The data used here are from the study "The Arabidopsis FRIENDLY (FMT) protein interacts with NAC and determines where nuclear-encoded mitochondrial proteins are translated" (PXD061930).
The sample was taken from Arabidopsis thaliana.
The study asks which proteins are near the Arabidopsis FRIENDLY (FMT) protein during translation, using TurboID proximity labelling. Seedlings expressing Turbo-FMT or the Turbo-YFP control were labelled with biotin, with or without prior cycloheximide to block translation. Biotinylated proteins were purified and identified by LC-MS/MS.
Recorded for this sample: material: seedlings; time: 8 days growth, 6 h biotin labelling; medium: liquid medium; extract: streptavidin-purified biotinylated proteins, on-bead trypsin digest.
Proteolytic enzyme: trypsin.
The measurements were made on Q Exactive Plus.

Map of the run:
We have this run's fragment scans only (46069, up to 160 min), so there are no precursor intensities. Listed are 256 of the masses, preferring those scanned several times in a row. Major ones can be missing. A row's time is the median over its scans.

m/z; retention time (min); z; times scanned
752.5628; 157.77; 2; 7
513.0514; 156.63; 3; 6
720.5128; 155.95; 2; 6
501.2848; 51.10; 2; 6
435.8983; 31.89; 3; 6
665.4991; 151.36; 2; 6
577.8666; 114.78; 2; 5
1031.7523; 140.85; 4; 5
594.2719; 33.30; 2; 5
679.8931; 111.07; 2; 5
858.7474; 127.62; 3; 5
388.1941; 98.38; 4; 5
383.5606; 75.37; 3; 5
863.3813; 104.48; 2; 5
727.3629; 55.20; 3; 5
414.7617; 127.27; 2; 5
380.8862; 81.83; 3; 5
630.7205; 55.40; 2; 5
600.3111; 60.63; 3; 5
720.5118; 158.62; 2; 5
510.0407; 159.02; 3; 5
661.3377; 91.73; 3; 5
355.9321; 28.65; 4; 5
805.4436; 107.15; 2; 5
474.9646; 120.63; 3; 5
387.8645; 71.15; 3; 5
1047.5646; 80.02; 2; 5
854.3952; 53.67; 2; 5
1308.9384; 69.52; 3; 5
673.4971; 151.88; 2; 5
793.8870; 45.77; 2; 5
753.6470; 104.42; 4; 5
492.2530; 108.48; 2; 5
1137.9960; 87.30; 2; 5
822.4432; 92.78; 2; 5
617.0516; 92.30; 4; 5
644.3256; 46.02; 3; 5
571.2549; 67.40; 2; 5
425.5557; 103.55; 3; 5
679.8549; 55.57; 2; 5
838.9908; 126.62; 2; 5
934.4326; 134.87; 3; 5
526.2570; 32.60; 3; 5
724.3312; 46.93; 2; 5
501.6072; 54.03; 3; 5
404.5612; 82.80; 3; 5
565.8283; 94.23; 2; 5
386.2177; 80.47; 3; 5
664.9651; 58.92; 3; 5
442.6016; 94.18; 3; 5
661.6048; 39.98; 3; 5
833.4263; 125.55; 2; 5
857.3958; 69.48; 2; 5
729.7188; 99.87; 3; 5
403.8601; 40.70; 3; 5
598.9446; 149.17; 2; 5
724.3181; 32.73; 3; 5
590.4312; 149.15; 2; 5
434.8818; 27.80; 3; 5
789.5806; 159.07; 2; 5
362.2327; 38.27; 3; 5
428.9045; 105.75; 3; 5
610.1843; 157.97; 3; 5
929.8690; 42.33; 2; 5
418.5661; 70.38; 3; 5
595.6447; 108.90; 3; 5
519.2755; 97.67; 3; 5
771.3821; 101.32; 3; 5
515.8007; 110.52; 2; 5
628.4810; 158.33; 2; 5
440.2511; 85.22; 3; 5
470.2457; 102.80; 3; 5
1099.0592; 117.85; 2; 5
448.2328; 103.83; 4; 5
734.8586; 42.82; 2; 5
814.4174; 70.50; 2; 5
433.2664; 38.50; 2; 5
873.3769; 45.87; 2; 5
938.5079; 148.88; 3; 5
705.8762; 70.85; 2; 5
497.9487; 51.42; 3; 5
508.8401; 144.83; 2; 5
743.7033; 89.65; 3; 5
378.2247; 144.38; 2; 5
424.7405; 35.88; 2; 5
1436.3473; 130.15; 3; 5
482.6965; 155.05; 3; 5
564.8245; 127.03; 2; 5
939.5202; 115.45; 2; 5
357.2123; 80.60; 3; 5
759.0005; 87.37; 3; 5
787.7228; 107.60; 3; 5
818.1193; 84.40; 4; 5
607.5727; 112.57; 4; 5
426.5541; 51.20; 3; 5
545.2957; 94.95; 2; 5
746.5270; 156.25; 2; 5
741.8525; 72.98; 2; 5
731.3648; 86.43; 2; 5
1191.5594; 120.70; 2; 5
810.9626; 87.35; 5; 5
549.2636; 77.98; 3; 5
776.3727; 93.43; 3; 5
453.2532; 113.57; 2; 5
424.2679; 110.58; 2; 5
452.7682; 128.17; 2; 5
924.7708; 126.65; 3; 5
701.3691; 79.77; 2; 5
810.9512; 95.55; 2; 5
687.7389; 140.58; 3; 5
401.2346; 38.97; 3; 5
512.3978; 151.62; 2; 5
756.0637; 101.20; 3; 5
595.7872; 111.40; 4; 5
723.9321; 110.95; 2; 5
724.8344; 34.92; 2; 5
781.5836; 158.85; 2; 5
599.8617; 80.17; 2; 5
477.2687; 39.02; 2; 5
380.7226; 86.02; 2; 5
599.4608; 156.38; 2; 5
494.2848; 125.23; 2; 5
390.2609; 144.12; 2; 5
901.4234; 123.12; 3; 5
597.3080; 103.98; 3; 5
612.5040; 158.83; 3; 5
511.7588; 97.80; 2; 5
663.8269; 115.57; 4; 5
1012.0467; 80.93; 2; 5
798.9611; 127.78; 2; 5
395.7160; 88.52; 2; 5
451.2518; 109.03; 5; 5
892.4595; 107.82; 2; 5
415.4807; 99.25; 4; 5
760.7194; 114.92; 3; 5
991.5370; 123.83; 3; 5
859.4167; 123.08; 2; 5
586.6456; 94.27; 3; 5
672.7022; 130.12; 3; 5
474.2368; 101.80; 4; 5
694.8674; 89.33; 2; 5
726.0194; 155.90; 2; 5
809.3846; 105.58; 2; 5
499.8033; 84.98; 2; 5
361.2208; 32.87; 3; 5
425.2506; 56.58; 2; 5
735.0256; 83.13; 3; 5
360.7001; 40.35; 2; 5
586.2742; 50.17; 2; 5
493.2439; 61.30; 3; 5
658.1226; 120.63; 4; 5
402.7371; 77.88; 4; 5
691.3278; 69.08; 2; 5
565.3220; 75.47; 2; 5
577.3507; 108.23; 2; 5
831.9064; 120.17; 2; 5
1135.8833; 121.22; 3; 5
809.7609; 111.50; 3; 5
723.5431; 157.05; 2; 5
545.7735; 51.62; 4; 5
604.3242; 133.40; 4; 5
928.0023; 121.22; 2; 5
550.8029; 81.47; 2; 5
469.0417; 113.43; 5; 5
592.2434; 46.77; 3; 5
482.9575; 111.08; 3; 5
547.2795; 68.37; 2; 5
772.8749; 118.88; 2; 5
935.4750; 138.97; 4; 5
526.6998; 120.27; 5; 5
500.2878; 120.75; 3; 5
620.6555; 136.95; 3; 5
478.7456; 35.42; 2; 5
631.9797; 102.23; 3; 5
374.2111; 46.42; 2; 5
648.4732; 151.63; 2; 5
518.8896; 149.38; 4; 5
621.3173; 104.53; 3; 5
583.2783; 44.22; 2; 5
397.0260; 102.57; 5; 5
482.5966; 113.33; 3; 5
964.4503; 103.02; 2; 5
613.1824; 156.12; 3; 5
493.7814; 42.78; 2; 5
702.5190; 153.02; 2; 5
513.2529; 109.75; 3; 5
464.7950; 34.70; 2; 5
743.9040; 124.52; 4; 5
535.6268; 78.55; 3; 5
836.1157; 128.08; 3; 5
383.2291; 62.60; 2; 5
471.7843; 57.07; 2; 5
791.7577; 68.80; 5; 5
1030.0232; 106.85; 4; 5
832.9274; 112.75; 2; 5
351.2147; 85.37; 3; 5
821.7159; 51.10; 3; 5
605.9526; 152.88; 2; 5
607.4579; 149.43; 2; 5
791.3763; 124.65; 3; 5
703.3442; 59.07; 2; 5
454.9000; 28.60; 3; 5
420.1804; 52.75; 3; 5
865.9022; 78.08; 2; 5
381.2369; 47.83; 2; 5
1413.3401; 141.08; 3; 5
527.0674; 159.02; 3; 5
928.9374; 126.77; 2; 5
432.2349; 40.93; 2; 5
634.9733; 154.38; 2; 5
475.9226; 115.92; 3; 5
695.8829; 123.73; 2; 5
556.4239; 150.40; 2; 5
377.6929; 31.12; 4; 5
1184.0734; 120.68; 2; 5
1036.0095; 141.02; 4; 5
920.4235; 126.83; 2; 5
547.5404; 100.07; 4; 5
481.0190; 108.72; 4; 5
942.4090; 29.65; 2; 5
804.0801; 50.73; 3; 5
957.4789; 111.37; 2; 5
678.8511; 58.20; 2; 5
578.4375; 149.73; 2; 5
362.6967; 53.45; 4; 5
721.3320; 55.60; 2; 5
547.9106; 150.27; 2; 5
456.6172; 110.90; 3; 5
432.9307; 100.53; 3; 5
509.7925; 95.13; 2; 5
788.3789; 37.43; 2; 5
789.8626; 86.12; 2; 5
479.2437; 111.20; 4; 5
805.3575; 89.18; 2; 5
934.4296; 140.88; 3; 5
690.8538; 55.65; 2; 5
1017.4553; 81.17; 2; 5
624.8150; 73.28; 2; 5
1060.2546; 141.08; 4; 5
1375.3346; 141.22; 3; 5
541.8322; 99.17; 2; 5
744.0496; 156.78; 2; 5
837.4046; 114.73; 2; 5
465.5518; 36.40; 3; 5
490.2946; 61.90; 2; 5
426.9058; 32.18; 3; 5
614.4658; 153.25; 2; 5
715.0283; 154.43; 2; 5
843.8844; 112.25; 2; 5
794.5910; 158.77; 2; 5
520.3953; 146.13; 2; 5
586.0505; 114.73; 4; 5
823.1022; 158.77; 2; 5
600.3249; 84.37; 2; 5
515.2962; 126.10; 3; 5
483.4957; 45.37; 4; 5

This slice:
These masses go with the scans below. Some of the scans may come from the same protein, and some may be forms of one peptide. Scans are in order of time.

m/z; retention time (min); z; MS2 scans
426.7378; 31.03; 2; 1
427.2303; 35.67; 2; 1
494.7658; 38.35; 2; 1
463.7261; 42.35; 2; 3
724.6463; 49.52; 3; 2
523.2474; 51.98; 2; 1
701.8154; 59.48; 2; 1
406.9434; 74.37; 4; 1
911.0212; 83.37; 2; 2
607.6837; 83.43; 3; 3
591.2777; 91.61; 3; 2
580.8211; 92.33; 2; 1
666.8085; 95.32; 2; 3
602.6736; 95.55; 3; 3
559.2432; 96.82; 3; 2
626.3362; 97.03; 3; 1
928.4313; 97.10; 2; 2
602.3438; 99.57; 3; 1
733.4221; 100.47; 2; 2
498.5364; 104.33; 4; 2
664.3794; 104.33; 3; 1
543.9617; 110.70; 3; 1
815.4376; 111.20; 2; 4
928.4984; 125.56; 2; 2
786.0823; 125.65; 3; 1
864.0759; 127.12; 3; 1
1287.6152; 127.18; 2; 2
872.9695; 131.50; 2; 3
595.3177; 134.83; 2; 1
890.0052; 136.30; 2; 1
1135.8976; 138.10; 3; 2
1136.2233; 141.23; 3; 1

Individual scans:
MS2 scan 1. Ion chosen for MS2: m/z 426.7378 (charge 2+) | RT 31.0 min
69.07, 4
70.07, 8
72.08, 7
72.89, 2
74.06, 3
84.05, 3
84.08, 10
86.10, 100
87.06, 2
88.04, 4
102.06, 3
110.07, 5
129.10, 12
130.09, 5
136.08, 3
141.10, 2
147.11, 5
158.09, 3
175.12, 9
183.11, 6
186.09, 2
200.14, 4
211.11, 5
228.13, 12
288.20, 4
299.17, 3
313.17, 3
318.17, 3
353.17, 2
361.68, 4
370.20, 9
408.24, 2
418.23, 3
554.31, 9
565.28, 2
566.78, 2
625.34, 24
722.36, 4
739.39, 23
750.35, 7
What each peak is: 86.10 = immonium L/I | 625.34 = y5 | 739.39 = y6 | 228.13 = b2 | 370.20 = y6(2+) | 175.12 = y1 | 554.31 = y4 | 110.07 = immonium H | 211.11 = b2-NH3 | 361.68 = y6-NH3(2+) | 722.36 = y6-NH3 | 200.14 = a2 | 288.20 = y2 | 313.17 = y5(2+) | 299.17 = b3 | 158.09 = y1-NH3 | 84.05 = immonium E-H2O | 102.06 = immonium E | 418.23 = precursor-NH3(2+) | 87.06 = immonium N | 186.09 = internal NA | 408.24 = y3-NH3 | 565.28 = b5
Proposed peptides:
1. INAEHIR | 0.99
From: Acetyl-CoA carboxylase 1 (ACC1, Q38970) (or a close relative)

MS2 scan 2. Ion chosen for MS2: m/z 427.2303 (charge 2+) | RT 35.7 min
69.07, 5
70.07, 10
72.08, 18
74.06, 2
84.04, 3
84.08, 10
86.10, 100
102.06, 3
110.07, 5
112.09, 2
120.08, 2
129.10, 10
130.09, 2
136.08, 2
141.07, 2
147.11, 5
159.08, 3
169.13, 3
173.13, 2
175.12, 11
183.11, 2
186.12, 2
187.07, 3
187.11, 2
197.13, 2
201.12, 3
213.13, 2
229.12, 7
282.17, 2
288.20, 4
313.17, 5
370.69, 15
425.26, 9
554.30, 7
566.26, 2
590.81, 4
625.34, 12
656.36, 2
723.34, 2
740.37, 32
Relative to scan 1, the neutral mass is about 0.99 Da heavier. Shared peaks include that scan's y1, y2, y4, y5 and y5(2+). Shifted by that mass, divided by the ion's charge: scan 1's b2 to 229.12, b5 to 566.26, y6 to 740.37, y6(2+) to 370.69.
What each peak is: 86.10 = immonium L/I | 740.37 = y6 | 370.69 = y6(2+) | 625.34 = y5 | 175.12 = y1 | 425.26 = y3 | 229.12 = b2 | 554.30 = y4 | 313.17 = y5(2+) | 110.07 = immonium H | 288.20 = y2 | 102.06 = immonium E | 84.04 = immonium E-H2O | 159.08 = internal N(+0.98)A-CO | 201.12 = a2 | 187.07 = internal N(+0.98)A | 723.34 = y6-NH3 | 112.09 = immonium R-NH3 | 566.26 = b5
Proposed peptides:
1. IN(+0.98)AEHIR | 0.99
From: Acetyl-CoA carboxylase 1 (ACC1, Q38970) (or a close relative)

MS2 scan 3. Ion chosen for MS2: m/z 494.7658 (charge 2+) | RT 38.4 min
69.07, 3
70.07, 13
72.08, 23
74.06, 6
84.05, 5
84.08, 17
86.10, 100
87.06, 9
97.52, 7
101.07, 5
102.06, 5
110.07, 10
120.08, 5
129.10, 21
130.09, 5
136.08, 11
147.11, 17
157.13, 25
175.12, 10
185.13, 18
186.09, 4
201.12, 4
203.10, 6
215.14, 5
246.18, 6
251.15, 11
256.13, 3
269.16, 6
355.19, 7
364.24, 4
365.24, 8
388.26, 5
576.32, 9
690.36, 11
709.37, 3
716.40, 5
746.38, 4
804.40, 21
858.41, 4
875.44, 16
What each peak is: 86.10 = immonium L/I | 157.13 = a2 | 72.08 = immonium V | 804.40 = y8 | 129.10 = y1-H2O | 185.13 = b2 | 84.08 = immonium K-NH3 | 147.11 = y1 | 875.44 = y9 | 690.36 = y7 | 576.32 = y6 | 87.06 = immonium N | 246.18 = y2 | 130.09 = y1-NH3 | 388.26 = y4 | 858.41 = y9-NH3 | 186.09 = internal AN
Proposed peptides:
1. IANNGMAAVK | 0.99
From: Acetyl-CoA carboxylase 1 (ACC1, Q38970)

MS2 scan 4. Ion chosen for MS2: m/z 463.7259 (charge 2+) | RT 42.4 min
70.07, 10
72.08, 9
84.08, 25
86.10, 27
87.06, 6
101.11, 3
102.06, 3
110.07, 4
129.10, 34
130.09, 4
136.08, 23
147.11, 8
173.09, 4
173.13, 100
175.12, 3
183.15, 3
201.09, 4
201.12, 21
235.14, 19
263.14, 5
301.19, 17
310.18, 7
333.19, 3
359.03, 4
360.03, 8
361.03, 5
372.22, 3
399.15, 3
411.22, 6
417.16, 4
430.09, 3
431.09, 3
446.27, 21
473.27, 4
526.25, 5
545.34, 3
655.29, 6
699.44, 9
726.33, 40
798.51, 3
What each peak is: 173.13 = a2 | 726.33 = y6 | 129.10 = y1-H2O | 86.10 = immonium L/I | 84.08 = immonium K-NH3 | 136.08 = immonium Y | 201.12 = b2 | 147.11 = y1 | 310.18 = y2 | 655.29 = y5 | 411.22 = y3 | 526.25 = y4 | 201.09 = internal AE | 417.16 = internal AEDT | 130.09 = y1-NH3 | 101.11 = immonium K | 102.06 = immonium E
Proposed peptides:
1. SLAEDTYK | 0.99
From: Outer envelope pore protein 16-1, chloroplastic (OEP161, Q9ZV24)

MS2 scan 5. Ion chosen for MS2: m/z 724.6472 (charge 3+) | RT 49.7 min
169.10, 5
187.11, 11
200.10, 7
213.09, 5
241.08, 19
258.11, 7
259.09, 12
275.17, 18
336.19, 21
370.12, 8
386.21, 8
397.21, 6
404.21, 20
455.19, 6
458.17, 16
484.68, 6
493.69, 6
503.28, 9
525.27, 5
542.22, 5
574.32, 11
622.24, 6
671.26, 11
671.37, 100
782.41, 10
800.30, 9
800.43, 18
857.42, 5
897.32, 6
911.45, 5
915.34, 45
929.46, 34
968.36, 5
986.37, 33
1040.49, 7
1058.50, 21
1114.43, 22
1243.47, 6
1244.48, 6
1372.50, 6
What each peak is: 671.37 = y7 | 915.34 = b8 | 929.46 = y9 | 986.37 = b9 | 1114.43 = b10 | 336.19 = y7(2+) | 1058.50 = y10 | 404.21 = y4 | 241.08 = internal EE-H2O | 275.17 = y3 | 800.43 = y8 | 458.17 = b8(2+) | 259.09 = internal EE | 671.26 = b6 | 574.32 = y6 | 782.41 = y8-H2O | 503.28 = y5 | 800.30 = b7 | 200.10 = internal AQ | 258.11 = internal QE | 1040.49 = y10-H2O | 455.19 = b4 | 1244.48 = b11+i | 484.68 = b9-H2O(2+) | 493.69 = b9(2+) | 897.32 = b8-H2O | 1243.47 = b11 | 622.24 = b11(2+) | 397.21 = internal EPAV | 1372.50 = b12 | 968.36 = b9-H2O | 911.45 = y9-H2O | 525.27 = internal PAVEGA | 542.22 = b5 | 169.10 = internal PA
Proposed peptides:
1. STEHSEEDAQEEEPAVEGAK | 0.99
From: Eukaryotic translation initiation factor 4B3 (EIF4B3, Q9SZP8)

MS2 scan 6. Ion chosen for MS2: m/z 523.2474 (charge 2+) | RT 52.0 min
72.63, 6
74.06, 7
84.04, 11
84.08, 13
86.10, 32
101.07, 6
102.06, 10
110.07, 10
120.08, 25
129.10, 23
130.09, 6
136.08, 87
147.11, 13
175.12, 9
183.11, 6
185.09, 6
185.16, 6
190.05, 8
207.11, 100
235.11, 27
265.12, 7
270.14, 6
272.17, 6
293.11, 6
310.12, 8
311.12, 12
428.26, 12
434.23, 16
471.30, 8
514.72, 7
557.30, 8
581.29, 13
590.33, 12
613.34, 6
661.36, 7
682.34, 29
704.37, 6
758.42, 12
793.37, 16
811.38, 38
What each peak is: 207.11 = a2 | 136.08 = immonium Y | 811.38 = y7 | 682.34 = y6 | 235.11 = b2 | 120.08 = immonium F | 129.10 = y1-H2O | 793.37 = y7-H2O | 434.23 = y4 | 84.08 = immonium K-NH3 | 581.29 = y5 | 147.11 = y1 | 84.04 = immonium E-H2O | 102.06 = immonium E | 74.06 = immonium T | 265.12 = internal YE-CO | 130.09 = y1-NH3 | 293.11 = internal YE
Proposed peptides:
1. AYETFGTEK | 0.99
From: Acetyl-CoA carboxylase 1 (ACC1, Q38970)

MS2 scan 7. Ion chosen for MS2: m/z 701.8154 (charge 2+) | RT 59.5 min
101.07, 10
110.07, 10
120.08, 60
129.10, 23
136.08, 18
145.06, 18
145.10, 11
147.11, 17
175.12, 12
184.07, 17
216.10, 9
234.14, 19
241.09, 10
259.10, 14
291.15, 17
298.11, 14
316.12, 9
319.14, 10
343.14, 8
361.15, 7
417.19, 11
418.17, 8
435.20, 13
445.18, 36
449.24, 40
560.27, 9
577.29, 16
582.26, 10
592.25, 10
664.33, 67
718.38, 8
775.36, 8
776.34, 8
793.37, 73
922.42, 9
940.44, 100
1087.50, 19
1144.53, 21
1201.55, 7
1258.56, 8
What each peak is: 940.44 = y8 | 793.37 = y7 | 664.33 = y6 | 120.08 = immonium F | 449.24 = y4 | 445.18 = b6-H2O | 129.10 = y1-H2O | 1144.53 = y10 | 234.14 = y2 | 1087.50 = y9 | 145.06 = b2 | 184.07 = b3-H2O | 147.11 = y1 | 577.29 = y5 | 259.10 = b4 | 298.11 = b5-H2O | 241.09 = b4-H2O | 319.14 = internal GGGF | 101.07 = immonium Q | 592.25 = b7-H2O | 560.27 = y5-NH3 | 216.10 = internal SQ | 316.12 = b5 | 775.36 = y7-H2O | 1258.56 = y12 | 776.34 = y7-NH3 | 1201.55 = y11
Proposed peptides:
1. GSGGGFFESQSQSK | 0.99
From: Eukaryotic translation initiation factor 4B3 (EIF4B3, Q9SZP8)

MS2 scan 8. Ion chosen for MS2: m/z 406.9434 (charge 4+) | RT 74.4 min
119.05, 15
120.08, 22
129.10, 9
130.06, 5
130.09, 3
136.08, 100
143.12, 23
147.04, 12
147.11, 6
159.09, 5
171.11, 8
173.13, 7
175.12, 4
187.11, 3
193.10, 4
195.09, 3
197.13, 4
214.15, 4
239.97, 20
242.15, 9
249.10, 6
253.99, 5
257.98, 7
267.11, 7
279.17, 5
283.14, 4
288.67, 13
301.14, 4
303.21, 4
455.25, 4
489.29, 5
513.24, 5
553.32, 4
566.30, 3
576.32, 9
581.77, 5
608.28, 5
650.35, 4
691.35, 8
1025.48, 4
What each peak is: 136.08 = immonium Y | 143.12 = internal GI-CO | 288.67 = y4(2+) | 129.10 = y1-H2O | 576.32 = y4 | 691.35 = y5 | 171.11 = internal GI | 267.11 = internal EH | 147.11 = y1 | 249.10 = internal EH-H2O | 513.24 = y9(2+) | 581.77 = y10(2+) | 489.29 = y3 | 159.09 = immonium W | 193.10 = a2 | 1025.48 = y9 | 303.21 = y2 | 195.09 = internal HG | 130.09 = y1-NH3
Proposed peptides:
1. YGIEHGGGYDSWRK | 0.99
From: Acetyl-CoA carboxylase 1 (ACC1, Q38970)

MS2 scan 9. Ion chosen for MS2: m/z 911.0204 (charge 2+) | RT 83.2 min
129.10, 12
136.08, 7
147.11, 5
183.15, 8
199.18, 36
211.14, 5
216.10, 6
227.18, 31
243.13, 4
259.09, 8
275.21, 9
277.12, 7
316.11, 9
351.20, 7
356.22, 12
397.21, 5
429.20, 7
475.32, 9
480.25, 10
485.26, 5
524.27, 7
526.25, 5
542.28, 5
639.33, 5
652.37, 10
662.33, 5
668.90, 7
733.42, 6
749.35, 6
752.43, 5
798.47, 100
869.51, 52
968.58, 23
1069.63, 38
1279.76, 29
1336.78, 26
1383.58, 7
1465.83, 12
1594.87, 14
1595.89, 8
What each peak is: 798.47 = y7 | 869.51 = y8 | 1069.63 = y10 | 199.18 = a2 | 227.18 = b2 | 1279.76 = y12 | 1336.78 = y13 | 968.58 = y9 | 1594.87 = y15 | 356.22 = b3 | 129.10 = y1-H2O | 1465.83 = y14 | 652.37 = internal PPETVK | 475.32 = y4 | 316.11 = internal EEG | 275.21 = y2 | 259.09 = internal EE | 183.15 = internal PI-CO | 429.20 = internal IEEG | 524.27 = b5-H2O | 668.90 = y13(2+) | 733.42 = y14(2+) | 542.28 = b5 | 485.26 = b4 | 639.33 = b6 | 147.11 = y1 | 211.14 = internal PI | 752.43 = b7 | 397.21 = internal EGPI | 243.13 = internal IE
Proposed peptides:
1. IIEEGPITVAPPETVKK | 0.99
From: Acetyl-CoA carboxylase 1 (ACC1, Q38970)

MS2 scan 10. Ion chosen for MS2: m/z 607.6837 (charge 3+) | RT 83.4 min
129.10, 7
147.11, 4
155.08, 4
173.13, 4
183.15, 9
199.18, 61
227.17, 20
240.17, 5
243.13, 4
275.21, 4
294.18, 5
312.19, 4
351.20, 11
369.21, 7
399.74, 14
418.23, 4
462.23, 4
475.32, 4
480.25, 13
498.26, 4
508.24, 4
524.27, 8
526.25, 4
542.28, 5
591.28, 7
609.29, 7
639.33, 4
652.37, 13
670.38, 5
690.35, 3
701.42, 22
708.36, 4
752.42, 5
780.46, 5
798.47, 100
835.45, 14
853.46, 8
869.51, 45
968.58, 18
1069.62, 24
The same neutral mass as scan 9, at another charge and at about the same time. The peaks in common include that scan's b7, y1, y2, y4, y7, y8, y9 and y10.
What each peak is: 798.47 = y7 | 199.18 = a2 | 869.51 = y8 | 1069.62 = y10 | 701.42 = y6 | 227.17 = b2 | 968.58 = y9 | 399.74 = y7(2+) | 835.45 = b8-H2O | 652.37 = internal PPETVK | 853.46 = b8 | 524.27 = b5-H2O | 129.10 = y1-H2O | 369.21 = internal GPIT | 780.46 = y7-H2O | 752.42 = b7 | 542.28 = b5 | 294.18 = internal PIT-H2O | 639.33 = b6 | 275.21 = y2 | 243.13 = internal IE | 475.32 = y4 | 312.19 = internal PIT | 147.11 = y1 | 155.08 = internal GP
Proposed peptides:
1. IIEEGPITVAPPETVKK | 0.99
From: Acetyl-CoA carboxylase 1 (ACC1, Q38970)

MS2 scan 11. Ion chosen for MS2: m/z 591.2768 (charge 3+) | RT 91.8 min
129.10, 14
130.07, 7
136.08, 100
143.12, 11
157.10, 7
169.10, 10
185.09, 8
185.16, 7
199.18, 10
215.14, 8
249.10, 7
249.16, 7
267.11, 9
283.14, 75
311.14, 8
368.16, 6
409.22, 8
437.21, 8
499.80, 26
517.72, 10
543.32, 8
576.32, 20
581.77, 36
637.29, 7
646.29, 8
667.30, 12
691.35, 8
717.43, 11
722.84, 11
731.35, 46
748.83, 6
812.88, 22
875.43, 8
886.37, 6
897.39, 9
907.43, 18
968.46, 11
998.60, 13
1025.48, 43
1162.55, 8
Compared with scan 8, this peptide measures about 147.06 Da heavier. The peaks in common include scan 8's y4, y5, y9 and y10(2+).
What each peak is: 136.08 = immonium Y | 283.14 = a2 | 731.35 = y13(2+) | 1025.48 = y9 | 581.77 = y10(2+) | 812.88 = y14(2+) | 576.32 = y4 | 129.10 = y1-H2O | 968.46 = y8 | 722.84 = y13-NH3(2+) | 267.11 = internal EH | 646.29 = y11(2+) | 437.21 = internal GIEH | 311.14 = b2 | 1162.55 = y10 | 691.35 = y5 | 637.29 = y11-H2O(2+) | 249.10 = internal EH-H2O | 368.16 = b3
Proposed peptides:
1. FYGIEHGGGYDSWRK | 0.99
From: Acetyl-CoA carboxylase 1 (ACC1, Q38970)

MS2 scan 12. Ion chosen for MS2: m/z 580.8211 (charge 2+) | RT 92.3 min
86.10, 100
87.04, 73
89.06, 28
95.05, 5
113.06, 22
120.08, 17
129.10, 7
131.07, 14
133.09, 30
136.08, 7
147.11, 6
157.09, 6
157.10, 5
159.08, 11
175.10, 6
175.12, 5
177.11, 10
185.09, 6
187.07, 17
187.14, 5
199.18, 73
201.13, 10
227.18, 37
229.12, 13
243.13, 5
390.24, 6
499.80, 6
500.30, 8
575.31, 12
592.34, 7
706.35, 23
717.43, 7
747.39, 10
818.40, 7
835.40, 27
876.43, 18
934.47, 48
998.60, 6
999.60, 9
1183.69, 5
What each peak is: 86.10 = immonium L/I | 199.18 = a2 | 934.47 = y8 | 227.18 = b2 | 835.40 = y7 | 706.35 = y6 | 229.12 = internal VE | 575.31 = y5 | 201.13 = internal VT | 175.12 = y1
Proposed peptides:
1. LIVEMAEVTR | 0.99
From: Acetyl-CoA carboxylase 1 (ACC1, Q38970) (or a close relative)

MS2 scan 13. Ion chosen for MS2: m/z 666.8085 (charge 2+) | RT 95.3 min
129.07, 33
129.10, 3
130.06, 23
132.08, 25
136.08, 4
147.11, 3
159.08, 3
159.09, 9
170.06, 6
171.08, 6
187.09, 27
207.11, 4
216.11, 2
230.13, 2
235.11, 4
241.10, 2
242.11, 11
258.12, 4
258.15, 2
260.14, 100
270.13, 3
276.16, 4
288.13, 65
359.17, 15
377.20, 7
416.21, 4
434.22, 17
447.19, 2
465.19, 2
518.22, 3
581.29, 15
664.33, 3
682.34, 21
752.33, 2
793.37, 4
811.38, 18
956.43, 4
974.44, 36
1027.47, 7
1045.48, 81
Against scan 6, this peptide measures about 287.12 Da heavier. Recurring here: that scan's y1, y4, y5, y6 and y7.
What each peak is: 260.14 = a2 | 1045.48 = y9 | 288.13 = b2 | 974.44 = y8 | 682.34 = y6 | 811.38 = y7 | 434.22 = y4 | 359.17 = b3 | 581.29 = y5 | 159.09 = immonium W | 377.20 = y3 | 1027.47 = y9-H2O | 258.12 = internal WA | 136.08 = immonium Y | 793.37 = y7-H2O | 235.11 = internal AY | 276.16 = y2 | 416.21 = y4-H2O | 207.11 = internal AY-CO | 147.11 = y1 | 159.08 = internal GT | 664.33 = y6-H2O | 270.13 = b2-H2O | 129.10 = y1-H2O | 258.15 = y2-H2O | 752.33 = b6 | 465.19 = internal AYET
Proposed peptides:
1. TWAYETFGTEK | 0.99
From: Acetyl-CoA carboxylase 1 (ACC1, Q38970)

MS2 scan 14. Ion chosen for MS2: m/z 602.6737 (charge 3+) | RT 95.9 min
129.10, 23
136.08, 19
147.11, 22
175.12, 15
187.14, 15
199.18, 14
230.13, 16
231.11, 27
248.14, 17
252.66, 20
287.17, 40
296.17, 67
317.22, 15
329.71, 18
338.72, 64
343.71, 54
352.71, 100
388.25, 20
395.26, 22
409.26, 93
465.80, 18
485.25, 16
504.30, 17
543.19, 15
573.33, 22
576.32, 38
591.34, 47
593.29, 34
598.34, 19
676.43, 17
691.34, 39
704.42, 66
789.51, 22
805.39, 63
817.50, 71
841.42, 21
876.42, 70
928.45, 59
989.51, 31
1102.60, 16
Relative to scan 3, the neutral mass is about 817.48 Da heavier. The peaks in common include scan 3's y1, y4 and y6.
What each peak is: 352.71 = b6(2+) | 409.26 = b7(2+) | 817.50 = b7 | 876.42 = y9 | 296.17 = b5(2+) | 704.42 = b6 | 805.39 = y8 | 343.71 = b6-H2O(2+) | 591.34 = b5 | 287.17 = b5-H2O(2+) | 691.34 = y7 | 576.32 = y6 | 989.51 = y10 | 129.10 = y1-H2O | 147.11 = y1 | 789.51 = a7 | 573.33 = b5-H2O | 252.66 = b4(2+) | 388.25 = y4 | 465.80 = b8(2+) | 676.43 = a6 | 504.30 = b4 | 1102.60 = y11 | 175.12 = b3-H2O(2+) | 317.22 = y3
Proposed peptides:
1. RPIHSILIANN(+0.98)GMAAVK | 0.99
From: Acetyl-CoA carboxylase 1 (ACC1, Q38970)

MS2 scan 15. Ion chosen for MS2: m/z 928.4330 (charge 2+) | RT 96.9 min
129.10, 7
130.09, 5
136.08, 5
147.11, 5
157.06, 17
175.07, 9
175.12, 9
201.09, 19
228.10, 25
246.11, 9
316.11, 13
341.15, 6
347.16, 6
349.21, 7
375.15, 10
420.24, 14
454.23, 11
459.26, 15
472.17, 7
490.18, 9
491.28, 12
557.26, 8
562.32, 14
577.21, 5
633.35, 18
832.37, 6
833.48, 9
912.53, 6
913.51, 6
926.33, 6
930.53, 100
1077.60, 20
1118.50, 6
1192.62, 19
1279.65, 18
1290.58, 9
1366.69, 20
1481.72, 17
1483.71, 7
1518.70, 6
What each peak is: 930.53 = y10 | 228.10 = b3-H2O | 1077.60 = y11 | 1366.69 = y14 | 1192.62 = y12 | 201.09 = internal AE | 633.35 = y7 | 1279.65 = y13 | 1481.72 = y15 | 157.06 = b2-H2O | 562.32 = y6 | 420.24 = y4 | 316.11 = internal AED | 491.28 = y5 | 375.15 = b4 | 246.11 = b3 | 490.18 = b5 | 175.07 = b2 | 833.48 = y9 | 349.21 = y3 | 129.10 = y1-H2O | 472.17 = b5-H2O | 347.16 = a4 | 926.33 = b9 | 913.51 = y10-NH3 | 912.53 = y10-H2O | 577.21 = b6 | 130.09 = y1-NH3 | 147.11 = y1
Proposed peptides:
1. SSAEDSSDFPSLAAAATTK | 0.99
From: Eukaryotic translation initiation factor 4B3 (EIF4B3, Q9SZP8)

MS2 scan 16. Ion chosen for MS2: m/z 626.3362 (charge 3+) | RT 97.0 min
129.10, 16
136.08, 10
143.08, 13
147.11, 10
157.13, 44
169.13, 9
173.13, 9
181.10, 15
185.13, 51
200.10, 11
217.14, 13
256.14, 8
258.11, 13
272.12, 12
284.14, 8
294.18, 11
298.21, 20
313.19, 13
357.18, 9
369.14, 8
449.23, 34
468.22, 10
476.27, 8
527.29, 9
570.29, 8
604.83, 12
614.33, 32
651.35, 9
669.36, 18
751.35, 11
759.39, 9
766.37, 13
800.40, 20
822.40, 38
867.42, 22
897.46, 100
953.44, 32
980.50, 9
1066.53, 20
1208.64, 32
What each peak is: 897.46 = y8 | 185.13 = b2 | 157.13 = a2 | 449.23 = y8(2+) | 1208.64 = y11 | 614.33 = y6 | 800.40 = y7 | 669.36 = b7 | 129.10 = y1-H2O | 313.19 = b3 | 258.11 = internal AAD | 143.08 = internal AA | 604.83 = y11(2+) | 200.10 = internal AQ | 147.11 = y1 | 527.29 = y5 | 357.18 = internal AADV | 651.35 = b7-H2O | 570.29 = b6 | 284.14 = internal PW | 256.14 = internal PW-CO
Proposed peptides:
1. IAQAADVPTLPWSGSHVK | 0.99
From: Acetyl-CoA carboxylase 1 (ACC1, Q38970) (or a close relative)

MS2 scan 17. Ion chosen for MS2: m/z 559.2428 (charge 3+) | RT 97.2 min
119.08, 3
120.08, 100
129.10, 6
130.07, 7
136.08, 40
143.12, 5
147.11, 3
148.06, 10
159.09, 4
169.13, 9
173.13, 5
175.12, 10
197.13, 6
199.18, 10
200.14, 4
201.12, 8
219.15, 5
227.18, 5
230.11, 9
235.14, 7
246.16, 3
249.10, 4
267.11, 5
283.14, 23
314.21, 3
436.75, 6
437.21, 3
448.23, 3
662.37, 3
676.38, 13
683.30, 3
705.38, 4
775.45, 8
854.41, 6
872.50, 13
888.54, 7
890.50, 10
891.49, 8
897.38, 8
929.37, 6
What each peak is: none made
Proposed peptides: not identified

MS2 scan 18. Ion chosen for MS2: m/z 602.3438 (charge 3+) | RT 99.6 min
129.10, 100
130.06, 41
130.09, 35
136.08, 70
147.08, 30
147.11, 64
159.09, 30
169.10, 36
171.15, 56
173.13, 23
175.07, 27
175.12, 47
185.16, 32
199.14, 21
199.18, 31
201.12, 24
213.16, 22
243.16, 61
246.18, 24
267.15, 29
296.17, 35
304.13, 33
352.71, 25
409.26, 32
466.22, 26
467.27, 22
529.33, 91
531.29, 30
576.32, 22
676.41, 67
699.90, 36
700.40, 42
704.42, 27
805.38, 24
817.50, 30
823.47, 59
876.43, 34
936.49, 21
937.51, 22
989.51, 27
Compared with scan 14, the neutral mass is about 0.99 Da lighter. Shared peaks include scan 14's b5(2+), b6, b6(2+), b7, b7(2+), y1 and y6.
What each peak is: 129.10 = y1-H2O | 147.11 = y1 | 175.12 = b3-H2O(2+) | 700.40 = b13-H2O(2+) | 130.09 = y1-NH3 | 296.17 = b5(2+) | 409.26 = b7(2+) | 817.50 = b7 | 704.42 = b6 | 352.71 = b6(2+) | 246.18 = y2 | 576.32 = y6
Proposed peptides:
1. RPIHSILIANNGMAAVK | 0.90
From: Acetyl-CoA carboxylase 1 (ACC1, Q38970)

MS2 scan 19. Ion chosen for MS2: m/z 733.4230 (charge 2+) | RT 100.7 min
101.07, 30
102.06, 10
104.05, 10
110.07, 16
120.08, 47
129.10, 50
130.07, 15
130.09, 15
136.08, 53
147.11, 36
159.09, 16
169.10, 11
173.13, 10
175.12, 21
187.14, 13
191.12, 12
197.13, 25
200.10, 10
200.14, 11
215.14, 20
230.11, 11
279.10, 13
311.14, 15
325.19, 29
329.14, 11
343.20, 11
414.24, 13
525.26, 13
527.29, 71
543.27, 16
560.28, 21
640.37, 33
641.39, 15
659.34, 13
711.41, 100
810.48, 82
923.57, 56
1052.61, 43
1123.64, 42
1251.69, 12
What each peak is: 711.41 = y7 | 810.48 = y8 | 527.29 = y5 | 923.57 = y9 | 1052.61 = y10 | 1123.64 = y11 | 640.37 = y6 | 101.07 = immonium Q | 325.19 = b3-H2O | 197.13 = b2-H2O | 175.12 = y1 | 215.14 = b2 | 543.27 = b5 | 311.14 = internal QAE-H2O | 414.24 = b4 | 187.14 = a2 | 525.26 = b5-H2O | 1251.69 = y12 | 343.20 = b3 | 329.14 = internal QAE | 230.11 = internal TQ | 102.06 = immonium E | 200.10 = internal QA
Proposed peptides:
1. LTQAELVALPTGPR | 0.99
From: Eukaryotic translation initiation factor 4B3 (EIF4B3, Q9SZP8)

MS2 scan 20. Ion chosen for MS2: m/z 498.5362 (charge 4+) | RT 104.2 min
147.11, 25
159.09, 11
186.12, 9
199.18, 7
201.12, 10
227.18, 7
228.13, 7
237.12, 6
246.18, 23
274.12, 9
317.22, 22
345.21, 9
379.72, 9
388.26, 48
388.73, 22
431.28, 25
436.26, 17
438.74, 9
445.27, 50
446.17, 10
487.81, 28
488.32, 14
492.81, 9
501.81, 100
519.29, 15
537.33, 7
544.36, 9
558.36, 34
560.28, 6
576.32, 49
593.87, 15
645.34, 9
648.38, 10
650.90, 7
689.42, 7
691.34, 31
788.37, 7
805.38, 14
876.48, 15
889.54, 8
Compared with scan 14, this peptide measures about 185.12 Da heavier. The peaks in common include scan 14's y1, y3, y4, y6, y7 and y8. Shifted by that mass, divided by the ion's charge: that scan's b4 to 689.42 (b6 here), b4(2+) to 345.21 (b6(2+) here), b5(2+) to 388.73 (b7(2+) here), b6 to 889.54 (b8 here), b6(2+) to 445.27 (b8(2+) here).
What each peak is: 501.81 = b9(2+) | 445.27 = b8(2+) | 576.32 = y6 | 388.26 = y4 | 558.36 = b10(2+) | 691.34 = y7 | 147.11 = y1 | 246.18 = y2 | 317.22 = y3 | 388.73 = b7(2+) | 436.26 = b8-H2O(2+) | 593.87 = b11(2+) | 519.29 = y5 | 805.38 = y8 | 201.12 = internal SI | 186.12 = b2 | 492.81 = b9-H2O(2+) | 345.21 = b6(2+) | 379.72 = b7-H2O(2+) | 274.12 = internal MAA | 889.54 = b8 | 227.18 = internal IL | 689.42 = b6 | 650.90 = b12(2+) | 199.18 = internal IL-CO
Proposed peptides:
1. GKRPIHSILIANN(+0.98)GMAAVK | 0.99
From: Acetyl-CoA carboxylase 1 (ACC1, Q38970)

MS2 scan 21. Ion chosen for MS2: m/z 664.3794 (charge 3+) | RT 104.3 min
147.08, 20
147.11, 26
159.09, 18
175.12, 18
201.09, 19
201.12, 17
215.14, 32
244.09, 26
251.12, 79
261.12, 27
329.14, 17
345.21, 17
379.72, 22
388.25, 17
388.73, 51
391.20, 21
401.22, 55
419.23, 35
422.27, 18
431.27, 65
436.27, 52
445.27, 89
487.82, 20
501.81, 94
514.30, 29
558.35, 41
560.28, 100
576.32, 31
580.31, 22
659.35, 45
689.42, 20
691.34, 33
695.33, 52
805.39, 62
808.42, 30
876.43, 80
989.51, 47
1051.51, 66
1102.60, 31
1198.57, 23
Same neutral mass as scan 20, at another charge and at about the same time. Recurring here: scan 20's b8(2+), b9(2+), b10(2+), y1, y4, y6, y7 and y8.
What each peak is: 501.81 = b9(2+) | 445.27 = b8(2+) | 876.43 = y9 | 805.39 = y8 | 436.27 = b8-H2O(2+) | 388.73 = b7(2+) | 989.51 = y10 | 558.35 = b10(2+) | 691.34 = y7 | 1102.60 = y11 | 576.32 = y6 | 147.11 = y1 | 379.72 = b7-H2O(2+) | 689.42 = b6 | 201.12 = internal SI | 388.25 = y4 | 345.21 = b6(2+)
Proposed peptides:
1. GKRPIHSILIANN(+0.98)GMAAVK | 0.98
From: Acetyl-CoA carboxylase 1 (ACC1, Q38970)

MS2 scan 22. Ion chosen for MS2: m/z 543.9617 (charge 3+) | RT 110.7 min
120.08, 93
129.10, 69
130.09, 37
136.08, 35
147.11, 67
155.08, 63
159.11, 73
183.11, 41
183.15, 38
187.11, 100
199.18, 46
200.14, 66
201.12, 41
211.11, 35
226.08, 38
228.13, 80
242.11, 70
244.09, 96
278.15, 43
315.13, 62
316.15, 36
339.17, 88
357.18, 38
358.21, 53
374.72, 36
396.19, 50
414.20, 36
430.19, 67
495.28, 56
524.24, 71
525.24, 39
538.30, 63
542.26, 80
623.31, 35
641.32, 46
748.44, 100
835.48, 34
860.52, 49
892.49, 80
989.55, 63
What each peak is: 748.44 = y6 | 120.08 = immonium F | 339.17 = b3-NH3 | 542.26 = b5 | 228.13 = b2 | 892.49 = y8 | 524.24 = b5-H2O | 242.11 = internal PGS | 129.10 = y1-H2O | 147.11 = y1 | 200.14 = a2 | 538.30 = y4 | 155.08 = internal PG | 989.55 = y9 | 315.13 = internal QGE | 495.28 = y9(2+) | 358.21 = internal PIF | 396.19 = b4-NH3 | 641.32 = b6 | 278.15 = y2 | 130.09 = y1-NH3 | 374.72 = y6(2+) | 414.20 = internal VQGE | 211.11 = b2-NH3 | 623.31 = b6-H2O | 835.48 = y7
Proposed peptides:
1. QVQGEVPGSPIFIMK | 0.99
From: Acetyl-CoA carboxylase 1 (ACC1, Q38970) (or a close relative)

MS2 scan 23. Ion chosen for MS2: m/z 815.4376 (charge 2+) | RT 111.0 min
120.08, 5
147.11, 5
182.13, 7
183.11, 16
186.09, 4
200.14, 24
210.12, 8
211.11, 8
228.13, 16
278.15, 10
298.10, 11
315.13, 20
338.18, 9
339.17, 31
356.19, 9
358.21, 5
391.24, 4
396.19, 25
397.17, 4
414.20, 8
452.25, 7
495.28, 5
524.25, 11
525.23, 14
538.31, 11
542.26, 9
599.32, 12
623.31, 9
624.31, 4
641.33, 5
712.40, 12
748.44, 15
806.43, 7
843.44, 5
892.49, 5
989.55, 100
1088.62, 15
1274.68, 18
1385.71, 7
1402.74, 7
The same neutral mass as scan 22, at another charge and at about the same time. Recurring here: scan 22's b6, y1, y2, y4, y6, y8, y9 and y9(2+).
What each peak is: 989.55 = y9 | 339.17 = b3-NH3 | 396.19 = b4-NH3 | 200.14 = a2 | 315.13 = internal QGE | 1274.68 = y12 | 228.13 = b2 | 1088.62 = y10 | 748.44 = y6 | 525.23 = b5-NH3 | 599.32 = internal PGSPIF | 524.25 = b5-H2O | 538.31 = y4 | 278.15 = y2 | 623.31 = b6-H2O | 542.26 = b5 | 356.19 = b3 | 338.18 = b3-H2O | 210.12 = b2-H2O | 414.20 = internal VQGE | 211.11 = b2-NH3 | 1385.71 = y13-NH3 | 1402.74 = y13 | 452.25 = internal PGSPI | 806.43 = precursor-H2O(2+) | 892.49 = y8 | 120.08 = immonium F | 358.21 = internal PIF | 495.28 = y9(2+) | 641.33 = b6 | 147.11 = y1 | 391.24 = y3 | 186.09 = internal QG
Proposed peptides:
1. QVQGEVPGSPIFIMK | 0.99
From: Acetyl-CoA carboxylase 1 (ACC1, Q38970) (or a close relative)

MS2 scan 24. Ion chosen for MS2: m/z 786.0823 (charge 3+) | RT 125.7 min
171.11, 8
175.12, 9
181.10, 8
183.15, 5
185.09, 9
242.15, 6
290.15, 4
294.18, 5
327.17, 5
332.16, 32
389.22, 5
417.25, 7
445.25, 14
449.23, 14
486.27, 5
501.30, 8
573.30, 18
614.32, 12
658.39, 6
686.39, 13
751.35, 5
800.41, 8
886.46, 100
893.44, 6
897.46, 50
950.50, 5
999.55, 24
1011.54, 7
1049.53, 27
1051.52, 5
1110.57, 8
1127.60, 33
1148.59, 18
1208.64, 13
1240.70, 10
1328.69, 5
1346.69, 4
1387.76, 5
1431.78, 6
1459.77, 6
What each peak is: 897.46 = y8 | 1049.53 = b11 | 1148.59 = b12 | 449.23 = y8(2+) | 1208.64 = y11 | 614.32 = y6 | 800.41 = y7 | 171.11 = b2 | 893.44 = y17(2+) | 1459.77 = b15 | 1431.78 = a15 | 327.17 = b4-H2O | 1328.69 = b14-H2O | 1346.69 = b14
Proposed peptides:
1. IGSSLIAQAADVPTLPWSGSHVK plus a sodium ion in place of a proton (+21.982 Da), site not determined | 0.40
From: Acetyl-CoA carboxylase 1 (ACC1, Q38970) (or a close relative), if the peptide is right

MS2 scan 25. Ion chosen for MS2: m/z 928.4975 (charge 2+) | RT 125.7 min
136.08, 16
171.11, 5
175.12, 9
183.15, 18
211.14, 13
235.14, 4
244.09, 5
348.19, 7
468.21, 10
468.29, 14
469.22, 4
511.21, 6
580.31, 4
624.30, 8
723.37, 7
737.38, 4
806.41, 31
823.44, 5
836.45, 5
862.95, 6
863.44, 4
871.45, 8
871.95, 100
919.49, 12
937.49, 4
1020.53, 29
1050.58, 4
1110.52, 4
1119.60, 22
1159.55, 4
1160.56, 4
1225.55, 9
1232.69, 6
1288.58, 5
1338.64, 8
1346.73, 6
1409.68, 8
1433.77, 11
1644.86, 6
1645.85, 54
What each peak is: 871.95 = y15(2+) | 1645.85 = y14 | 806.41 = y6 | 1020.53 = y8 | 1119.60 = y9 | 183.15 = a2 | 136.08 = immonium Y | 211.14 = b2 | 919.49 = y7 | 1433.77 = y12 | 175.12 = y1 | 624.30 = b6 | 862.95 = y15-H2O(2+) | 1346.73 = y11 | 1232.69 = y10 | 511.21 = internal PPN(+0.98)SN | 836.45 = b8 | 823.44 = y14(2+) | 580.31 = y4 | 863.44 = y15-NH3(2+) | 1050.58 = b10 | 937.49 = b9 | 737.38 = b7
Proposed peptides:
1. IPPN(+0.98)SNLVTIPEEIYR | 0.95
From: Acetyl-CoA carboxylase 1 (ACC1, Q38970)

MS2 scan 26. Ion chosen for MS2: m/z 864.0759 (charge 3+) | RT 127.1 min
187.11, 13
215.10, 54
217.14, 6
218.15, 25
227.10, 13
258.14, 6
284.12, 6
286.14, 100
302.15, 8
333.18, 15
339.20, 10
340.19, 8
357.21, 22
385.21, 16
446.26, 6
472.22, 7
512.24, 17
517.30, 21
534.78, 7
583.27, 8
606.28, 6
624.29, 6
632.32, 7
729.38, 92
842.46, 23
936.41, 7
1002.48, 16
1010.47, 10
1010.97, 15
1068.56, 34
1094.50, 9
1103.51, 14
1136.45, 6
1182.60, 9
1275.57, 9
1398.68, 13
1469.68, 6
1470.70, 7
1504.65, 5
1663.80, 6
What each peak is: 286.14 = b3 | 729.38 = y7 | 215.10 = b2 | 1068.56 = y10 | 218.15 = y2 | 842.46 = y8 | 357.21 = a4 | 517.30 = y5 | 512.24 = internal PDALD | 385.21 = b4 | 1002.48 = y19(2+) | 333.18 = y3 | 1103.51 = y20(2+) | 227.10 = internal PE | 187.11 = a2 | 1398.68 = y13 | 1094.50 = y20-H2O(2+) | 1182.60 = y11 | 302.15 = internal VW(+15.99) | 583.27 = internal PDALDA | 340.19 = internal PEL | 534.78 = y10(2+) | 632.32 = y6 | 446.26 = y4 | 284.12 = internal PDA | 258.14 = a3 | 1663.80 = y16 | 606.28 = internal PGWGHA | 1504.65 = b14-H2O
Proposed peptides:
1. VDAVW(+15.99)PGWGHASENPELPDALDAK | 0.35
2. VDAVWPGW(+15.99)GHASENPELPDALDAK | 0.25
3. VDAVWP(+15.99)GWGHASENPELPDALDAK | 0.15
From: Acetyl-CoA carboxylase 1 (ACC1, Q38970), if the peptide is right

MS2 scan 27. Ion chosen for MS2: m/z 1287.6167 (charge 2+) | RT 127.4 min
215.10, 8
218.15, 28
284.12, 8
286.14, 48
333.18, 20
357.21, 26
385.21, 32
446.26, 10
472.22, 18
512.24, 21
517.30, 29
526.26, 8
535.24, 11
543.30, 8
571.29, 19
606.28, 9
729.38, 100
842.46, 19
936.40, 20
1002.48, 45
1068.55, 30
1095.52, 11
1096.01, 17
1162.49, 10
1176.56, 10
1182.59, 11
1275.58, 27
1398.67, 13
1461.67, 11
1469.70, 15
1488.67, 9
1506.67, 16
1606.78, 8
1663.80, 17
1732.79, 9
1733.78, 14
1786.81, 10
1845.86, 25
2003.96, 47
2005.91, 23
What each peak is: 729.38 = y7 | 286.14 = b3 | 2003.96 = y19 | 1002.48 = y19(2+) | 385.21 = b4 | 1068.55 = y10 | 517.30 = y5 | 218.15 = y2 | 357.21 = a4 | 1845.86 = b17 | 512.24 = internal PDALD | 333.18 = y3 | 571.29 = b5 | 842.46 = y8 | 472.22 = internal DAVW | 1663.80 = y16 | 1096.01 = y20(2+)+i | 1506.67 = b14 | 1469.70 = y14 | 1398.67 = y13 | 1182.59 = y11 | 1095.52 = y20(2+) | 535.24 = internal PGWGH | 446.26 = y4 | 1176.56 = b11 | 606.28 = internal PGWGHA | 1488.67 = b14-H2O | 1606.78 = y15 | 284.12 = internal PDA | 543.30 = a5 | 215.10 = b2
Proposed peptides:
1. VDAVWPGWGHASENPELPDALDAK | 0.99
From: Acetyl-CoA carboxylase 1 (ACC1, Q38970)

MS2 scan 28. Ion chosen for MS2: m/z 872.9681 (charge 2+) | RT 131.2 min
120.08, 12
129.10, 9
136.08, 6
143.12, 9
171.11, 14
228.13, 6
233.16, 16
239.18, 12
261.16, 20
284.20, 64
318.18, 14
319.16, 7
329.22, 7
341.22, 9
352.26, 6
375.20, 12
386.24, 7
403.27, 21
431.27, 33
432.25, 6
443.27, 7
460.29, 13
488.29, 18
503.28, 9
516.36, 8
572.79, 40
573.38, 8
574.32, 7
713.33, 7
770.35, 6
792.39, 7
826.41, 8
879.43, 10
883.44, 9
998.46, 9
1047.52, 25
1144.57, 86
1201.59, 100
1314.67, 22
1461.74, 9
What each peak is: 1201.59 = y13 | 1144.57 = y12 | 284.20 = b3 | 572.79 = y12(2+) | 431.27 = b4 | 1047.52 = y11 | 1314.67 = y14 | 403.27 = a4 | 261.16 = internal IF | 233.16 = internal IF-CO | 171.11 = b2 | 318.18 = internal FLG | 120.08 = immonium F | 879.43 = y9 | 129.10 = y1-H2O | 1461.74 = y15 | 143.12 = a2 | 503.28 = y5 | 792.39 = y8 | 574.32 = y6 | 319.16 = y3
Proposed peptides:
1. GIIFLGPPASSMAALGDK | 0.99
From: Acetyl-CoA carboxylase 1 (ACC1, Q38970)

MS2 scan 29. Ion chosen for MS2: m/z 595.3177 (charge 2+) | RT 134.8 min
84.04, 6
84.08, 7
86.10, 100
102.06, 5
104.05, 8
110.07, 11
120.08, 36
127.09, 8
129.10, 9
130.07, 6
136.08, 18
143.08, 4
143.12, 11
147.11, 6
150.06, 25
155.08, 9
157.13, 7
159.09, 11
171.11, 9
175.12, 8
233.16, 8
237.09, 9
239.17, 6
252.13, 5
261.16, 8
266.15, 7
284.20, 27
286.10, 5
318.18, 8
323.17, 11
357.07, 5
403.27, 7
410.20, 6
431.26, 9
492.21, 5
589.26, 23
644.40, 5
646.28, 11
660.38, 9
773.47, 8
Relative to scan 28, this peptide measures about 555.30 Da lighter. The peaks in common include that scan's b2, b3 and b4. Moved by the same mass: that scan's y8 to 237.09 (y2 here), y11 to 492.21 (y5 here), y12 to 589.26 (y6 here), y13 to 646.28 (y7 here).
What each peak is: 86.10 = immonium L/I | 120.08 = immonium F | 284.20 = b3 | 150.06 = y1 | 589.26 = y6 | 323.17 = internal GPPA | 143.12 = a2 | 646.28 = y7 | 171.11 = b2 | 237.09 = y2 | 431.26 = b4 | 155.08 = internal GP | 261.16 = internal IF | 233.16 = internal IF-CO | 318.18 = internal FLG | 104.05 = immonium M | 127.09 = internal GP-CO | 266.15 = internal PPA | 403.27 = a4 | 492.21 = y5 | 252.13 = internal GPP
Proposed peptides:
1. GIIFLGPPASSM | 0.99
From: Acetyl-CoA carboxylase 1 (ACC1, Q38970)

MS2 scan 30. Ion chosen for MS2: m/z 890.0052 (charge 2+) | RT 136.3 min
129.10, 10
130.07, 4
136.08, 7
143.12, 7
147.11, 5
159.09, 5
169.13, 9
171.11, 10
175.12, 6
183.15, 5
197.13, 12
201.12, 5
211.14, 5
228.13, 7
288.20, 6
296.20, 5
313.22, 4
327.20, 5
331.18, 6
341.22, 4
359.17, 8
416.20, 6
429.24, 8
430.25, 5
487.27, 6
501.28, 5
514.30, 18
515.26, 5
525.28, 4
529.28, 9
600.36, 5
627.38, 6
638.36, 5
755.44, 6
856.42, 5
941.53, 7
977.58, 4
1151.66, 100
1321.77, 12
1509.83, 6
What each peak is: 1151.66 = y9 | 514.30 = y4 | 1321.77 = y11 | 171.11 = b2 | 359.17 = internal AVGM | 143.12 = a2 | 228.13 = internal AVG | 755.44 = y6 | 288.20 = y2 | 175.12 = y1 | 1509.83 = y13 | 627.38 = y5 | 327.20 = b4 | 638.36 = internal PLWQI | 159.09 = immonium W | 183.15 = internal IP-CO | 211.14 = internal IP | 525.28 = internal PLWQ
Proposed peptides:
1. VAVGMGIPLWQIPEIR | 0.50
2. VAVGMGIPLWQIPELR | 0.50
From: Acetyl-CoA carboxylase 1 (ACC1, Q38970) (or a close relative)

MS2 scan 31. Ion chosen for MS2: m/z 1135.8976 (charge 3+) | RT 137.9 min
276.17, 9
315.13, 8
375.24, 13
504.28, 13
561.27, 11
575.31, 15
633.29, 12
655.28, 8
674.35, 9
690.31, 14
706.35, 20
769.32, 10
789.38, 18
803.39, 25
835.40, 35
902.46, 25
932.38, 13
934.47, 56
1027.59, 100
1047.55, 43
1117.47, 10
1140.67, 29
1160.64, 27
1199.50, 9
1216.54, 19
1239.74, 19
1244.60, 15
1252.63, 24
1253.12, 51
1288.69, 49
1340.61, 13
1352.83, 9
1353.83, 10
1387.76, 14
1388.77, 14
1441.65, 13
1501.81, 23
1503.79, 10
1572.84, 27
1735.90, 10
Compared with scan 12, the neutral mass is about 2245.04 Da heavier. The peaks in common include scan 12's y5, y6, y7 and y8.
What each peak is: 934.47 = y8 | 1288.69 = y11 | 1047.55 = y9 | 835.40 = y7 | 1160.64 = y10 | 1572.84 = y14 | 803.39 = b7 | 902.46 = b8 | 1501.81 = y13 | 706.35 = y6 | 575.31 = y5 | 1388.77 = y12+i | 1387.76 = y12 | 375.24 = y3 | 504.28 = y4 | 1735.90 = y15 | 276.17 = y2 | 674.35 = b6 | 315.13 = internal ADQ
Proposed peptides:
1. IADQFVEVPGGTNNNNYANVQLIVEMAEVTR | 0.99
From: Acetyl-CoA carboxylase 1 (ACC1, Q38970) (or a close relative)

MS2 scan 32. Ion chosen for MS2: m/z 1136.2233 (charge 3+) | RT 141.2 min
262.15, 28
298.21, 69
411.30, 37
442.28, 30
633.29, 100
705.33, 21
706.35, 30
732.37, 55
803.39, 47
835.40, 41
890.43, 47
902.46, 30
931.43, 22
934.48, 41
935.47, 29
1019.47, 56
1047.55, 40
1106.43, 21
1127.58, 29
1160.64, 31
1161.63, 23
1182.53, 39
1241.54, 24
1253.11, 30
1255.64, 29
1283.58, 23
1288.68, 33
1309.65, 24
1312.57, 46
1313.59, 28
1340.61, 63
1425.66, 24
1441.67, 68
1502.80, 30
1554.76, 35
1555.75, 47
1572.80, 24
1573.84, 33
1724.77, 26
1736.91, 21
Compared with scan 31, this peptide measures about 0.98 Da heavier. Shared peaks include scan 31's b7, b8, y6, y7, y8, y9, y10 and y11. Shifted by that mass: that scan's y13 to 1502.80, y14 to 1573.84, y15 to 1736.91.
What each peak is: 803.39 = b7 | 934.48 = y8 | 835.40 = y7 | 1047.55 = y9 | 1573.84 = y14 | 1288.68 = y11 | 1160.64 = y10 | 1253.11 = y23(2+) | 902.46 = b8 | 1502.80 = y13 | 706.35 = y6 | 1425.66 = b14-NH3 | 1736.91 = y15
Proposed peptides:
1. IADQFVEVPGGTNNNNYAN(+0.98)VQLIVEMAEVTR | 0.85
From: Acetyl-CoA carboxylase 1 (ACC1, Q38970) (or a close relative)

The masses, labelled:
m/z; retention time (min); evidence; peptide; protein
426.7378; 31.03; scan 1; INAEHIR; ACC1 (or a close relative)
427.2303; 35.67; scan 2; IN(+0.98)AEHIR; ACC1 (or a close relative)
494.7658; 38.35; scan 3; IANNGMAAVK; ACC1
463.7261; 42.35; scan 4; SLAEDTYK; OEP161
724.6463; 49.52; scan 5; STEHSEEDAQEEEPAVEGAK; EIF4B3
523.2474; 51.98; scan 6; AYETFGTEK; ACC1
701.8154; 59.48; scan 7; GSGGGFFESQSQSK; EIF4B3
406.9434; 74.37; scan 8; YGIEHGGGYDSWRK; ACC1
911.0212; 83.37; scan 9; IIEEGPITVAPPETVKK; ACC1
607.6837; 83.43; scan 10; IIEEGPITVAPPETVKK; ACC1
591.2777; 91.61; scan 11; FYGIEHGGGYDSWRK; ACC1
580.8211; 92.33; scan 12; LIVEMAEVTR; ACC1 (or a close relative)
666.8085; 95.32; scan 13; TWAYETFGTEK; ACC1
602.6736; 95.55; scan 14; RPIHSILIANN(+0.98)GMAAVK; ACC1
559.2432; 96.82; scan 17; no label; -
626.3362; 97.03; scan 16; IAQAADVPTLPWSGSHVK; ACC1 (or a close relative)
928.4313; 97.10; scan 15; SSAEDSSDFPSLAAAATTK; EIF4B3
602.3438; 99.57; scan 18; RPIHSILIANNGMAAVK; ACC1
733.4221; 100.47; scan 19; LTQAELVALPTGPR; EIF4B3
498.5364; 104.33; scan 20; GKRPIHSILIANN(+0.98)GMAAVK; ACC1
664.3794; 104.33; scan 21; GKRPIHSILIANN(+0.98)GMAAVK; ACC1
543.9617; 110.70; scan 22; QVQGEVPGSPIFIMK; ACC1 (or a close relative)
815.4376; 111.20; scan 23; QVQGEVPGSPIFIMK; ACC1 (or a close relative)
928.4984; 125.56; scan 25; IPPN(+0.98)SNLVTIPEEIYR; ACC1
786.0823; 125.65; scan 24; IGSSLIAQAADVPTLPWSGSHVK + a sodium ion in place of a proton (+21.982 Da) (site open) (only a guess); ACC1 (or a close relative), if the peptide is right
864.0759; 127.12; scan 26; VDAVW(+15.99)PGWGHASENPELPDALDAK (only a guess); ACC1, if the peptide is right
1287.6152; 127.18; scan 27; VDAVWPGWGHASENPELPDALDAK; ACC1
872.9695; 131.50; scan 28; GIIFLGPPASSMAALGDK; ACC1
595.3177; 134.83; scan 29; GIIFLGPPASSM; ACC1
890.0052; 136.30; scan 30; VAVGMGIPLWQIPEIR (I or L uncertain); ACC1 (or a close relative)
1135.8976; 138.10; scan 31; IADQFVEVPGGTNNNNYANVQLIVEMAEVTR; ACC1 (or a close relative)
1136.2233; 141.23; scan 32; IADQFVEVPGGTNNNNYAN(+0.98)VQLIVEMAEVTR; ACC1 (or a close relative)

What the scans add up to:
- Scans 1, 2, 3, 6, 8, 9, 10, 11, 12, 13, 14, 16, 18, 20, 21, 22, 23, 25, 27, 28, 29, 30, 31 and 32: 18 peptides of Acetyl-CoA carboxylase 1 (ACC1, Q38970). These scans cover residues 33-51, 58-68, 83-162, 168-201, 250-264, 301-317, 377-392 and 394-408 of its 2254 residues. 6 of the peptides could also come from a close relative. Scans 24 and 26 may belong here too.
- Scans 5, 7, 15 and 19: 4 peptides of Eukaryotic translation initiation factor 4B3 (EIF4B3, Q9SZP8). These scans cover residues 37-55, 86-99, 187-200 and 383-402 of its 452 residues.